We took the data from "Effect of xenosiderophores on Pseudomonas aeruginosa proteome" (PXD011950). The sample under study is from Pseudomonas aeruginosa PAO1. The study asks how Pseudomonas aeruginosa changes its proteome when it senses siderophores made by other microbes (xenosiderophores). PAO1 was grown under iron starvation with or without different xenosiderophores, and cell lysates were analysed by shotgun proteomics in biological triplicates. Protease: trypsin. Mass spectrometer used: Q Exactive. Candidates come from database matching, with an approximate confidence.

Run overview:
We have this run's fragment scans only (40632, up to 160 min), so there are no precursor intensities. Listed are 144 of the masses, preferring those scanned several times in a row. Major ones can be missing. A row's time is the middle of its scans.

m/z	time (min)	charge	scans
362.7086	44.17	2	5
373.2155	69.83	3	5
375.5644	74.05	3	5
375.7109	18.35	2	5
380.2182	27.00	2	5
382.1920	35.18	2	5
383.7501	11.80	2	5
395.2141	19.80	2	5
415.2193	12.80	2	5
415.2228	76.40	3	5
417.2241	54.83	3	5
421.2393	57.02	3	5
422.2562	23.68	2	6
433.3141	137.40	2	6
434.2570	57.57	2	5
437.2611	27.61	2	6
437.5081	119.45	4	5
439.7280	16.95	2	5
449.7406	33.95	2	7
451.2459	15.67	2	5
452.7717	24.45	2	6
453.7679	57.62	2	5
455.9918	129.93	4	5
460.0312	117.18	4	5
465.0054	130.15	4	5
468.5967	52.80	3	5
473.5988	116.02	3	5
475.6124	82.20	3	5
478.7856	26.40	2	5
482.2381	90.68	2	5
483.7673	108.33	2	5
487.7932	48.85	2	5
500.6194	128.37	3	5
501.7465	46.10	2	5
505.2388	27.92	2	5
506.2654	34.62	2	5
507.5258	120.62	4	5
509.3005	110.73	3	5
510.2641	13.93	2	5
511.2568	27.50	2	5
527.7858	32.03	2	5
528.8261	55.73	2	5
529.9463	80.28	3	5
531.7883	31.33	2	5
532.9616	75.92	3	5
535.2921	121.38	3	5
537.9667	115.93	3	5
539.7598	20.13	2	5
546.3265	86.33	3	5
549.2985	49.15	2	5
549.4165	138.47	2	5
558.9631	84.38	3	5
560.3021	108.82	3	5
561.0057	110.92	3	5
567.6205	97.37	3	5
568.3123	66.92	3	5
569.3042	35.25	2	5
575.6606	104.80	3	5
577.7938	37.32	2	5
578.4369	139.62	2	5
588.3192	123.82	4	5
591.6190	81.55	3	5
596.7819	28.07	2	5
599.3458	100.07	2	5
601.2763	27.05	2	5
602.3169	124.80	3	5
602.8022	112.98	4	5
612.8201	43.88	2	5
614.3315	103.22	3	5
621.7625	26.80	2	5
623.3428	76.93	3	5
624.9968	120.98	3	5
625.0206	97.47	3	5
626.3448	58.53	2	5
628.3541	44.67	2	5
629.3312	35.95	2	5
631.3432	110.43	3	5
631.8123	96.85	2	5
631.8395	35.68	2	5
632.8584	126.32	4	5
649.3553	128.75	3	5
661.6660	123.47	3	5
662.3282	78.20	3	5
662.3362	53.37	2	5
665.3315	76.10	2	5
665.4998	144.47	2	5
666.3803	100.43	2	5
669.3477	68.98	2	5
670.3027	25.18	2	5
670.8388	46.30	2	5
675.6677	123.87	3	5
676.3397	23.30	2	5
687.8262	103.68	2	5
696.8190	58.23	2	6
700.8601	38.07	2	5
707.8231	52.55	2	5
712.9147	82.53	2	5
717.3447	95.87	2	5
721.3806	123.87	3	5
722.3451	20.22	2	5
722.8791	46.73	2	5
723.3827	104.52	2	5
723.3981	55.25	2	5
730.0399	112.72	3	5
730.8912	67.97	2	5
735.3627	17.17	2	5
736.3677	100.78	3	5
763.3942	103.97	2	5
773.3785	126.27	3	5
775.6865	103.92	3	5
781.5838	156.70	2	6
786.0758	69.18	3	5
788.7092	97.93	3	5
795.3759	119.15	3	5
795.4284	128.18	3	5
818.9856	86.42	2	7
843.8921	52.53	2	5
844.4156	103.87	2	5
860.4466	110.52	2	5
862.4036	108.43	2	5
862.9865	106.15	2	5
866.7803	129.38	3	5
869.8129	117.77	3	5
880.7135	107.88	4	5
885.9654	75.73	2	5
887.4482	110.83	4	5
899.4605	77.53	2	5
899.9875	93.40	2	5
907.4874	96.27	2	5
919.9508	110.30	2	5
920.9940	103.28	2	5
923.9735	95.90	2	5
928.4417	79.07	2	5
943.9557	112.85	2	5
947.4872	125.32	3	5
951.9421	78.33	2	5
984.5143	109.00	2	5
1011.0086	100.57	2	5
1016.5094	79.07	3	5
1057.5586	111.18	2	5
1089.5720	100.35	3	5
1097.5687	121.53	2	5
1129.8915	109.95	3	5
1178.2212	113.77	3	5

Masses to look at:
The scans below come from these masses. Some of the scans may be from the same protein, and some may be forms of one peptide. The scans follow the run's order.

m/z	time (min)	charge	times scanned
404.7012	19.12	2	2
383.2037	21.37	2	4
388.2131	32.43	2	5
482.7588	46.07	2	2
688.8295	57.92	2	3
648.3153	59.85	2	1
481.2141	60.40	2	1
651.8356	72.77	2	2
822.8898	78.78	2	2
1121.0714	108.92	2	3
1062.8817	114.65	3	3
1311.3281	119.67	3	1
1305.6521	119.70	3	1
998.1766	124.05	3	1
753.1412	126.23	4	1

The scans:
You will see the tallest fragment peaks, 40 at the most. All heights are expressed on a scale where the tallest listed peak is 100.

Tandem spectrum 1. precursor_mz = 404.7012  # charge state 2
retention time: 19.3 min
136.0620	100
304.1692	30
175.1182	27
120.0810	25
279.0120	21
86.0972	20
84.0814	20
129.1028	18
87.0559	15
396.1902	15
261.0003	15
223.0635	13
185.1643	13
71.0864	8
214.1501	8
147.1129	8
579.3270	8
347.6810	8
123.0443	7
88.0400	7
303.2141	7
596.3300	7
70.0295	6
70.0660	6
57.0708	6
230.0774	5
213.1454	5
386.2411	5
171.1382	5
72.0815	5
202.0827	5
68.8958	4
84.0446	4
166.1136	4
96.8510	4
Peak identities: none
Peptide: no reliable match

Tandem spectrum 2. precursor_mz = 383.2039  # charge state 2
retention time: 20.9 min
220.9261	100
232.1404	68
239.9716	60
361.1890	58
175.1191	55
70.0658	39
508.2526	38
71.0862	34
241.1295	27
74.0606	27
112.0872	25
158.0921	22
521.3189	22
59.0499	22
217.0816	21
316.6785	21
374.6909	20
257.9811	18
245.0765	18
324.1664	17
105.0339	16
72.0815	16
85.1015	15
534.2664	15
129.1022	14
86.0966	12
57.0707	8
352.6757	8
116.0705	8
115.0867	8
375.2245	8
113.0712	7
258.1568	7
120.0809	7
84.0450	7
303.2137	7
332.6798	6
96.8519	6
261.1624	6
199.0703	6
Peak identities: 112.0872 (immonium R-NH3); 120.0809 (immonium F); 158.0921 (y1-NH3); 175.1191 (y1); 232.1404 (y2); 374.6909 (prec-NH3++); 534.2664 (b5)
Peptide: SFKNGGR, probability 70%

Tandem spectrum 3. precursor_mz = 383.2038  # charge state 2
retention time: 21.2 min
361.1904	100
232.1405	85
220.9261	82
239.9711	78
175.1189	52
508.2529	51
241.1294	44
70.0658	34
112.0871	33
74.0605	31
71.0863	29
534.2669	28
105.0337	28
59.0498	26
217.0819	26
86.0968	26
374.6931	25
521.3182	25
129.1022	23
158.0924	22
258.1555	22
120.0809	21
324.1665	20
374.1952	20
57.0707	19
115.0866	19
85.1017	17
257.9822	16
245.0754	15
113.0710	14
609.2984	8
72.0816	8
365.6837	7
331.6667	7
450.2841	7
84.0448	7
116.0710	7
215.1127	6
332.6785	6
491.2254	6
Peak identities: 112.0871 (immonium R-NH3); 120.0809 (immonium F); 158.0924 (y1-NH3); 175.1189 (y1); 215.1127 (y2-NH3); 232.1405 (y2); 374.1952 (prec-H2O++); 374.6931 (prec-NH3++); 534.2669 (b5)
Peptide: SFKNGGR, probability 80%

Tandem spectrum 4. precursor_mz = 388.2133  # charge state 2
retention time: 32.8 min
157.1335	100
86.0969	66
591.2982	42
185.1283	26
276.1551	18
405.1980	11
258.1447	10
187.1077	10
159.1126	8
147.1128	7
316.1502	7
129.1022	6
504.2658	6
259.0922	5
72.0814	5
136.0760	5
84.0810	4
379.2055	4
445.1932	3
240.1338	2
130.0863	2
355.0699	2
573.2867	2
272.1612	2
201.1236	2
Peak identities: 72.0814 (immonium V); 84.0810 (immonium K-NH3); 86.0969 (immonium L/I); 129.1022 (y1-H2O); 130.0863 (y1-NH3); 147.1128 (y1); 157.1335 (a2); 159.1126 (internal SV-CO); 185.1283 (b2); 187.1077 (internal SV); 201.1236 (internal LS); 258.1447 (y2-H2O); 259.0922 (internal EE); 272.1612 (b3); 276.1551 (y2); 316.1502 (internal SVE); 379.2055 (prec-H2O++); 405.1980 (y3); 445.1932 (internal SVEE); 504.2658 (y4); 573.2867 (y5-H2O); 591.2982 (y5)
Peptide: ALSVEEK, probability 99%

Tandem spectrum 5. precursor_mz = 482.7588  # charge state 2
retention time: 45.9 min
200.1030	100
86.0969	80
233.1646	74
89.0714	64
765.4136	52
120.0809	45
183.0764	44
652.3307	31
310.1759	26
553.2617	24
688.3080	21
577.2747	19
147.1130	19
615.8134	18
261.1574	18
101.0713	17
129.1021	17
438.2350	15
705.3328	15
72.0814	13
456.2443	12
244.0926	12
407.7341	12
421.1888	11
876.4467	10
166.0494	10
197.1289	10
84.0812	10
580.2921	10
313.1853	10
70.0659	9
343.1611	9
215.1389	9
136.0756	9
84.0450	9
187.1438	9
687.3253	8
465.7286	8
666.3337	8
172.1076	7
Peak identities: 72.0814 (immonium V); 84.0450 (immonium E-H2O); 84.0812 (immonium K-NH3); 86.0969 (immonium L/I); 101.0713 (immonium Q); 129.1021 (y1-H2O); 136.0756 (immonium Y); 147.1130 (y1); 172.1076 (a2); 183.0764 (b2-NH3); 200.1030 (b2); 244.0926 (internal NE); 310.1759 (y2); 313.1853 (b3); 343.1611 (internal VNE); 438.2350 (y7-H2O++); 456.2443 (internal IVNE); 553.2617 (y4); 652.3307 (y5); 765.4136 (y6); 876.4467 (y7-NH3)
Peptide: AQIVNEYK, probability 99%

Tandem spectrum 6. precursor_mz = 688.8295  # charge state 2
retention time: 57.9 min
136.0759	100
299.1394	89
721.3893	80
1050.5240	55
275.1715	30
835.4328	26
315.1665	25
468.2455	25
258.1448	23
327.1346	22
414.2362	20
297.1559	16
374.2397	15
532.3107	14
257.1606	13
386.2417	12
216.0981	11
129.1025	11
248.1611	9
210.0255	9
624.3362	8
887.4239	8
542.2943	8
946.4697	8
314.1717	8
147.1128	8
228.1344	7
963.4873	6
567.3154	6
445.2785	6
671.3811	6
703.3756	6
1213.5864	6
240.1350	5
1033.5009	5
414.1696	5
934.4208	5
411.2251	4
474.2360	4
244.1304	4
Peak identities: 129.1025 (y1-H2O); 136.0759 (immonium Y); 147.1128 (y1); 216.0981 (internal SQ); 248.1611 (y2); 299.1394 (a2); 327.1346 (b2); 411.2251 (y3); 414.1696 (b3); 468.2455 (y4); 474.2360 (internal PGVGY); 567.3154 (y5); 624.3362 (y6); 703.3756 (y7-H2O); 721.3893 (y7); 835.4328 (y8); 946.4697 (y9-NH3); 963.4873 (y9); 1033.5009 (y10-NH3); 1050.5240 (y10); 1213.5864 (y11)
Peptide: YYSQNPGVGYTK, probability 99%

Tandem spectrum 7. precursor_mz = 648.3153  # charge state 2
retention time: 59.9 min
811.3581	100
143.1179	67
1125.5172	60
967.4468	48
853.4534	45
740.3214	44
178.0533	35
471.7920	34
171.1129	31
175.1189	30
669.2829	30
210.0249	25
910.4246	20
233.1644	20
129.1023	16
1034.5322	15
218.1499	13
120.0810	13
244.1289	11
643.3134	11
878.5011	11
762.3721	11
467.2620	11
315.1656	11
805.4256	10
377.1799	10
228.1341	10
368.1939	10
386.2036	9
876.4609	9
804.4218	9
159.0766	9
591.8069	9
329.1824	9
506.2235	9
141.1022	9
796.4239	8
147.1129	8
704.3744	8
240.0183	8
Peak identities: 143.1179 (a2); 159.0766 (internal GT); 171.1129 (b2); 175.1189 (y1); 228.1341 (b3); 329.1824 (b4); 368.1939 (b5-H2O); 377.1799 (y3); 386.2036 (b5); 467.2620 (b6-H2O); 506.2235 (y4); 669.2829 (y5); 740.3214 (y6); 811.3581 (y7); 910.4246 (y8); 967.4468 (y9); 1125.5172 (y11)
Peptide: AVGTGVAAYESDR, probability 99%
Apparently also in the isolation window: SGVAEPLPDAQGR, 2+, precursor 648.83. Ions: 244.1289 (b3); 315.1656 (b4); 643.3134 (y6); 853.4534 (y8)

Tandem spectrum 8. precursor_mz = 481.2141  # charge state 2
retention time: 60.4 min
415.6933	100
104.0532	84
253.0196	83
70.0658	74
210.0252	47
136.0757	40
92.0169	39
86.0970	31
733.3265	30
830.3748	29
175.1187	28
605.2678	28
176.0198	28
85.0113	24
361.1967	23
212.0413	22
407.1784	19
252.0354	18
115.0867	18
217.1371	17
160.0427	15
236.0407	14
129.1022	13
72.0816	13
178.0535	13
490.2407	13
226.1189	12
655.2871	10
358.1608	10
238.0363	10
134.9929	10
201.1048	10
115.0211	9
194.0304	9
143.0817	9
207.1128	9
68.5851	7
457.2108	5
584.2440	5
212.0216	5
Peak identities: 70.0658 (immonium P); 104.0532 (immonium M); 175.1187 (y1); 201.1048 (a2); 226.1189 (internal PQ); 358.1608 (y5-H2O++); 361.1967 (y2); 407.1784 (y6-NH3++); 415.6933 (y6++); 490.2407 (y3); 605.2678 (y4); 733.3265 (y5); 830.3748 (y6)
Peptide: MPQDEWR, probability 99%

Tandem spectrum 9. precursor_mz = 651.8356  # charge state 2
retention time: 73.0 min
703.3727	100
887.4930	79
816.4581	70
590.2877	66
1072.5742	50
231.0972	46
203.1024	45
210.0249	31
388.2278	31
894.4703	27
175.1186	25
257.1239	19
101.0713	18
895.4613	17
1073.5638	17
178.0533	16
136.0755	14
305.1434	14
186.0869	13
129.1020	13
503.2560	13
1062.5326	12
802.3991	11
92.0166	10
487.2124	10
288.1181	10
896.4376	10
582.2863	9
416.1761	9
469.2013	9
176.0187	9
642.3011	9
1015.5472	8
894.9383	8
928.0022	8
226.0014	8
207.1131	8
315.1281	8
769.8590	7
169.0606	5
Peak identities: 101.0713 (immonium Q); 175.1186 (y1); 186.0869 (internal GQ); 203.1024 (a2); 231.0972 (b2); 257.1239 (internal GQA); 288.1181 (b3); 315.1281 (internal EGQ); 388.2278 (y4); 416.1761 (b4); 469.2013 (b5-H2O); 487.2124 (b5); 503.2560 (y5); 582.2863 (b6-H2O); 590.2877 (y6); 703.3727 (y7); 816.4581 (y8); 887.4930 (y9); 1015.5472 (y10); 1072.5742 (y11)
Peptide: TEGQALLSDAAAR, probability 99%

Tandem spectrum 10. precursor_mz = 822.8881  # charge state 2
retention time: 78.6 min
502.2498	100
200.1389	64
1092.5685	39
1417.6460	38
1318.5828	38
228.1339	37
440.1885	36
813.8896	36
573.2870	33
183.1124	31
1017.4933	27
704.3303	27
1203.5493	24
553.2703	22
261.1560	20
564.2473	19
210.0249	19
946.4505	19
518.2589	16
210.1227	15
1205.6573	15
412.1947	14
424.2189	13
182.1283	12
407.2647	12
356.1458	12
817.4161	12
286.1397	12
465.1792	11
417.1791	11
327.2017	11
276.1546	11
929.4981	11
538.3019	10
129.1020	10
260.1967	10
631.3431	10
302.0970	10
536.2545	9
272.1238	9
Peak identities: 129.1020 (y1-H2O); 200.1389 (a2); 210.1227 (b2-H2O); 228.1339 (b2); 272.1238 (internal VDG); 276.1546 (y2); 302.0970 (internal DGE); 327.2017 (b3); 356.1458 (internal PEE); 424.2189 (b4-H2O); 502.2498 (y4); 573.2870 (y5); 704.3303 (y6); 813.8896 (prec-H2O++); 817.4161 (y7); 946.4505 (y8); 1017.4933 (y9); 1203.5493 (y11); 1318.5828 (y12); 1417.6460 (y13)
Peptide: QVVDGEAEIMAPEEK, probability 90%
Apparently also in the isolation window: SSQHIYAQVIAADGGK, 2+, precursor 822.92. Ions: 261.1560 (y3); 440.1885 (b4); 518.2589 (y6); 553.2703 (b5); 631.3431 (y7); 929.4981 (y10); 1092.5685 (y11); 1205.6573 (y12)

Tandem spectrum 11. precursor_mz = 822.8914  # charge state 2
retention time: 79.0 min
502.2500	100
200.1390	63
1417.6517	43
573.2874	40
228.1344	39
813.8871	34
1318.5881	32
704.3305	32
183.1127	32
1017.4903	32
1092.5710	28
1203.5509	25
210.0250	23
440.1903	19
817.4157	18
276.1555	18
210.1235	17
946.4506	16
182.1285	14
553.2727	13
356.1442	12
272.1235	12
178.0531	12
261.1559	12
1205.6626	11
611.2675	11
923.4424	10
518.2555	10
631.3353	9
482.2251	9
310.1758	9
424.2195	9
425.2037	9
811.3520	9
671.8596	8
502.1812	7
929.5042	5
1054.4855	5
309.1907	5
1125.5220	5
The same precursor as scan 10 and at about the same time. The peaks in common include that scan's y5, y6, y7, y8, y9, y11, y12 and y13.
Peak identities: 200.1390 (a2); 210.1235 (b2-H2O); 228.1344 (b2); 272.1235 (internal VDG); 276.1555 (y2); 309.1907 (b3-H2O); 310.1758 (b3-NH3); 356.1442 (internal PEE); 424.2195 (b4-H2O); 425.2037 (b4-NH3); 482.2251 (b5-NH3); 502.2500 (y4); 573.2874 (y5); 611.2675 (b6-NH3); 704.3305 (y6); 811.3520 (b8-NH3); 813.8871 (prec-H2O++); 817.4157 (y7); 923.4424 (b9-H2O); 946.4506 (y8); 1017.4903 (y9); 1054.4855 (b10-H2O); 1125.5220 (b11-H2O); 1203.5509 (y11); 1318.5881 (y12); 1417.6517 (y13)
Peptide: QVVDGEAEIMAPEEK, probability 99%
Apparently also in the isolation window: SSQHIYAQVIAADGGK, 2+, precursor 822.92. Ions: 261.1559 (y3); 440.1903 (b4); 518.2555 (y6); 553.2727 (b5); 929.5042 (y10); 1092.5710 (y11)

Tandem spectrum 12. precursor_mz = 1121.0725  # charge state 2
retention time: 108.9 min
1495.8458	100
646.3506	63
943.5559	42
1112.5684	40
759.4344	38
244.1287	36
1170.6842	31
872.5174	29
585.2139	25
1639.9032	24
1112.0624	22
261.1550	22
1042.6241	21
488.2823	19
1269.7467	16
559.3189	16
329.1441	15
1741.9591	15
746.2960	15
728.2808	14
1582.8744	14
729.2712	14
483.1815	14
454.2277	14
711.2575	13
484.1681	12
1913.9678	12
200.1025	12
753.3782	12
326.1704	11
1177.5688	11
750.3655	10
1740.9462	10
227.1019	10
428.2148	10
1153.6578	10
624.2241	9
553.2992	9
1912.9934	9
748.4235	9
Peak identities: 200.1025 (b2); 227.1019 (internal PE); 244.1287 (y2-NH3); 261.1550 (y2); 326.1704 (internal PEV); 329.1441 (b3); 454.2277 (internal PEVQ); 483.1815 (b5-H2O); 484.1681 (b5-NH3); 488.2823 (y4); 553.2992 (internal PEVQV); 559.3189 (y5); 585.2139 (b6-NH3); 646.3506 (y6); 728.2808 (b8-H2O); 729.2712 (b8-NH3); 746.2960 (b8); 748.4235 (y14++); 759.4344 (y7); 872.5174 (y8); 943.5559 (y9); 1042.6241 (y10); 1112.0624 (prec-H2O++); 1112.5684 (prec-H2O++ iso1); 1153.6578 (y11-NH3); 1170.6842 (y11); 1269.7467 (y12); 1495.8458 (y14); 1582.8744 (y15); 1639.9032 (y16); 1740.9462 (y17); 1741.9591 (y17 iso1); 1912.9934 (y19)
Peptide: QAEGDTGSPEVQVALLSANINK, probability 99%

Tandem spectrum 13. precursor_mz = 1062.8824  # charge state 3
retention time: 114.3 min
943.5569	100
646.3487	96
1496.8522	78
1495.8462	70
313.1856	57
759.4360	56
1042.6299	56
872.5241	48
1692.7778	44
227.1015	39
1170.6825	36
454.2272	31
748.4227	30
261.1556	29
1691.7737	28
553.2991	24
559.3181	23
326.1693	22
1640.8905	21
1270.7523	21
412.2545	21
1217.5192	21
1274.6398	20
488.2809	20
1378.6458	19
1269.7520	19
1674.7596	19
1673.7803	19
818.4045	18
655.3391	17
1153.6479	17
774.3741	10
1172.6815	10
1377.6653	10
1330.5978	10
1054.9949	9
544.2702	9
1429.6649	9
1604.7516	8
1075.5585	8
Against scan 12, the neutral mass is about 945.49 Da heavier. Recurring here: that scan's y7, y8, y9, y10, y11, y12, y14 and y14++. Shifted by that mass: that scan's b3 to 1274.6398 (b11 here), b8 to 1691.7737 (b16 here).
Peak identities: 227.1015 (internal PE); 261.1556 (y2); 313.1856 (b3); 326.1693 (internal PEV); 412.2545 (b4); 454.2272 (internal PEVQ); 488.2809 (y4); 553.2991 (internal PEVQV); 559.3181 (y5); 646.3487 (y6); 655.3391 (b6); 748.4227 (y14++); 759.4360 (y7); 774.3741 (b14++); 818.4045 (b7); 872.5241 (y8); 943.5569 (y9); 1042.6299 (y10); 1153.6479 (y11-NH3); 1170.6825 (y11); 1269.7520 (y12); 1270.7523 (y12 iso1); 1274.6398 (b11); 1429.6649 (b13-NH3); 1495.8462 (y14); 1496.8522 (y14 iso1); 1604.7516 (b15); 1673.7803 (b16-H2O); 1674.7596 (b16-NH3); 1691.7737 (b16); 1692.7778 (b16 iso1)
Peptide: AQIVNEYKQAEGDTGSPEVQVALLSANINK, probability 99%

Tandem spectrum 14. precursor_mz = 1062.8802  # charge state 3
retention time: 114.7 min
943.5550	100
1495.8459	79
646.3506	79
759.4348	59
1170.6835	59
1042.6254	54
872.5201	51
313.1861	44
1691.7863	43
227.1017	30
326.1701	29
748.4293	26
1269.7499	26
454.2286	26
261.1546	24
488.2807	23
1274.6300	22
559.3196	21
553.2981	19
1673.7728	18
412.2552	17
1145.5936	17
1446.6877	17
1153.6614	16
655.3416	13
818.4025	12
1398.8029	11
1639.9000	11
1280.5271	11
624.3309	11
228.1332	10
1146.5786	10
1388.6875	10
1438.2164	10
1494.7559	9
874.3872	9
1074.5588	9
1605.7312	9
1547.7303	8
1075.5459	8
The same precursor as scan 13 and at about the same time. The peaks in common include scan 13's y7, y8, y9, y10, y11, y12, y14 and y14++.
Peak identities: 227.1017 (internal PE); 228.1332 (internal VQ); 261.1546 (y2); 313.1861 (b3); 326.1701 (internal PEV); 412.2552 (b4); 454.2286 (internal PEVQ); 488.2807 (y4); 553.2981 (internal PEVQV); 559.3196 (y5); 624.3309 (internal PEVQVA); 646.3506 (y6); 655.3416 (b6); 748.4293 (y14++); 759.4348 (y7); 818.4025 (b7); 872.5201 (y8); 943.5550 (y9); 1042.6254 (y10); 1074.5588 (b9); 1145.5936 (b10); 1153.6614 (y11-NH3); 1170.6835 (y11); 1269.7499 (y12); 1274.6300 (b11); 1398.8029 (y13); 1446.6877 (b13); 1495.8459 (y14); 1547.7303 (b14); 1639.9000 (y16); 1673.7728 (b16-H2O); 1691.7863 (b16)
Peptide: AQIVNEYKQAEGDTGSPEVQVALLSANINK, probability 99%

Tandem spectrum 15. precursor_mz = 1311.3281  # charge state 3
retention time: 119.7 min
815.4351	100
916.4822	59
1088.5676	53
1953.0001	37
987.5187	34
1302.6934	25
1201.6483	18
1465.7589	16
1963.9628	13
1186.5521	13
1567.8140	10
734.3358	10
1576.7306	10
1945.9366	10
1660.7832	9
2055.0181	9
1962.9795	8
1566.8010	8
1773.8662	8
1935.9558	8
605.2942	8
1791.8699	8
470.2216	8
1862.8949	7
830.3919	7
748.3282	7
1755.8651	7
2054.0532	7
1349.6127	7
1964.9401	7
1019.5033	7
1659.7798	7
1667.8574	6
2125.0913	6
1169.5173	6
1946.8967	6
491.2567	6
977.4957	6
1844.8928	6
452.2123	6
Peak identities: 491.2567 (y4); 605.2942 (y5); 748.3282 (b8); 815.4351 (y7); 916.4822 (y8); 987.5187 (y9); 1088.5676 (y10); 1169.5173 (b12-NH3); 1186.5521 (b12); 1201.6483 (y11); 1302.6934 (y12); 1349.6127 (b13); 1465.7589 (y13); 1566.8010 (y14); 1567.8140 (y14 iso1); 1576.7306 (b15); 1659.7798 (b16-H2O); 1660.7832 (b16-H2O iso1); 1667.8574 (y15); 1844.8928 (b18-NH3); 1945.9366 (b19-NH3)
Peptide: LGMSSANSPNNLYNLTIATP(+15.99)TSTTYTLTATPINSQTR with an M+1 precursor, probability 70% / LGM(+15.99)SSANSPNNLYNLTIATPTSTTYTLTATPINSQTR with an M+1 precursor, probability 15%
Same sequence; the site is what is uncertain.

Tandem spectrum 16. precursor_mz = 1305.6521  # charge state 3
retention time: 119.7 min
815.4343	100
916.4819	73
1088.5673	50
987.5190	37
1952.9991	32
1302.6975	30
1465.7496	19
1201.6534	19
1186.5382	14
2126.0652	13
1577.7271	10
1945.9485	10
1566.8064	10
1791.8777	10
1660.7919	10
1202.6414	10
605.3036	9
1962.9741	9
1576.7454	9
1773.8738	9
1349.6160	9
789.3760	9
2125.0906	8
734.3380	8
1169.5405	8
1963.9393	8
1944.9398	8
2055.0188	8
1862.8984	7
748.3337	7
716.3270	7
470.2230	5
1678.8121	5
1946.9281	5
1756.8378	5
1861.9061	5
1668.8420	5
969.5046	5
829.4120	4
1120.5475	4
Peak identities: 605.3036 (y5); 748.3337 (b8); 815.4343 (y7); 916.4819 (y8); 969.5046 (y9-H2O); 987.5190 (y9); 1088.5673 (y10); 1169.5405 (b12-NH3); 1186.5382 (b12); 1201.6534 (y11); 1302.6975 (y12); 1349.6160 (b13); 1465.7496 (y13); 1566.8064 (y14); 1576.7454 (b15); 1861.9061 (b18); 1862.8984 (b18 iso1); 1944.9398 (b19-H2O); 1945.9485 (b19-NH3); 1952.9991 (y18); 1962.9741 (b19); 2125.0906 (y20)
Peptide: LGMSSANSPNNLYNLTIATPTSTTYTLTATPINSQTR, probability 90%

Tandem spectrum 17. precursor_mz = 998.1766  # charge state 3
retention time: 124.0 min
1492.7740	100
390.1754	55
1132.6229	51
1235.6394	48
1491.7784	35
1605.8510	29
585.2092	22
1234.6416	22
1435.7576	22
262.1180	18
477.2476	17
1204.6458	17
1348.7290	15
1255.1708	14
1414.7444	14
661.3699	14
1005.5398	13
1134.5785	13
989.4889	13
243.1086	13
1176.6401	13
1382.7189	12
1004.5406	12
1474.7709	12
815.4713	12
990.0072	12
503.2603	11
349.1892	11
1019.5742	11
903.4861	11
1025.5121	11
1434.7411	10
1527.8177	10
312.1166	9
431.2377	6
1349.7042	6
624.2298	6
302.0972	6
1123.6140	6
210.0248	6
Peak identities: 302.0972 (internal EGD); 312.1166 (b3); 431.2377 (y3); 585.2092 (b6); 624.2298 (b7-H2O); 1019.5742 (y18++); 1123.6140 (y20-H2O++); 1132.6229 (y20++); 1204.6458 (y22++); 1255.1708 (y23++); 1414.7444 (y12); 1527.8177 (y13)
Peptide: (-17.03)-QAEGDTGSPEVQVALLSANINKLQDHFK, probability 90%
Apparently also in the isolation window: FNQIGSLTETLEAIQMAK, 2+, precursor 997.51. Ions: 262.1180 (b2); 349.1892 (y3); 390.1754 (b3); 477.2476 (y4); 503.2603 (b4); 661.3699 (y6); 1004.5406 (y9); 1434.7411 (y13)

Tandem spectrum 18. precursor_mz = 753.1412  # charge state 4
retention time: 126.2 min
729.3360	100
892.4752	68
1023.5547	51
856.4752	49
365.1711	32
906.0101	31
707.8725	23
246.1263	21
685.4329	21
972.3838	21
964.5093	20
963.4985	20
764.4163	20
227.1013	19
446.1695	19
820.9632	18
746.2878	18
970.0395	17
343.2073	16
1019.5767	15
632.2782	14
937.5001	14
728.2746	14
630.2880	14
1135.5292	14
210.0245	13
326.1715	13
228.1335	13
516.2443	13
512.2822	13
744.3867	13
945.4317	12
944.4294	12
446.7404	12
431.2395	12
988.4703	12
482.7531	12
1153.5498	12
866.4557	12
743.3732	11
Peak identities: 326.1715 (internal PEV); 431.2395 (y3); 707.8725 (y12++); 728.2746 (b8-H2O); 746.2878 (b8); 764.4163 (y13++); 820.9632 (y14++); 856.4752 (y15++); 906.0101 (y16++); 970.0395 (y17++); 972.3838 (b10); 1019.5767 (y18++)
Peptide: QAEGDTGSPEVQVALLSANINKLQDHFK, probability 90%
Apparently also in the isolation window: C(+57.02)LGDIALVDAEQAAHLAEWGSAPC(+57.02)EPAR, 4+, precursor 752.61. Ions: 343.2073 (y3); 446.1695 (b4); 630.2880 (b6); 632.2782 (y5); 729.3360 (y6); 743.3732 (b7); 944.4294 (y9)

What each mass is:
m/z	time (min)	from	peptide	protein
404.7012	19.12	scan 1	no label	-
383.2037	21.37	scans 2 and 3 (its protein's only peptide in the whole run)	SFKNGGR (uncertain)	DUF1883 domain-containing protein (Q9I2Q5), if the peptide is right (rests on one peptide)
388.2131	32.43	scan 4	ALSVEEK	rpsO
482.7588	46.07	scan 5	AQIVNEYK	rpsO
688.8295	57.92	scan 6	YYSQNPGVGYTK	pilE
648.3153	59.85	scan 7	AVGTGVAAYESDR	Uncharacterized protein (A0A241XLB0)
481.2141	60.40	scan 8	MPQDEWR	Uncharacterized protein (A0A241XLB0)
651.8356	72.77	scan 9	TEGQALLSDAAAR	pilE
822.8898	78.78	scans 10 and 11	QVVDGEAEIMAPEEK	MaoC-like domain-containing protein (G3XD52)
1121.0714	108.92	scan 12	QAEGDTGSPEVQVALLSANINK	rpsO
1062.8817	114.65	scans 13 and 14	AQIVNEYKQAEGDTGSPEVQVALLSANINK	rpsO
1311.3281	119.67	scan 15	LGMSSANSPNNLYNLTIATP(+15.99)TSTTYTLTATPINSQTR with an M+1 precursor (site uncertain)	pilE
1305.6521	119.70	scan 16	LGMSSANSPNNLYNLTIATPTSTTYTLTATPINSQTR	pilE
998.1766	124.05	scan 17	(-17.03)-QAEGDTGSPEVQVALLSANINKLQDHFK	rpsO
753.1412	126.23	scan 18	QAEGDTGSPEVQVALLSANINKLQDHFK	rpsO

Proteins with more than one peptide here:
- Scans 4, 5, 12, 13, 14, 17 and 18: 5 peptides of Small ribosomal subunit protein uS15 (rpsO, Q9HV58). These scans cover residues 2-44 of its 89 residues.
- Scans 6, 9, 15 and 16: 3 peptides of Type IV pilus non-core minor pilin PilE (pilE, G3XD43). These scans cover residues 41-53, 57-68 and 73-109 of its 141 residues.
- Scans 7 and 8: 2 peptides of Uncharacterized protein (CAZ10_25665, A0A241XLB0). These scans cover residues 68-87 of its 87 residues.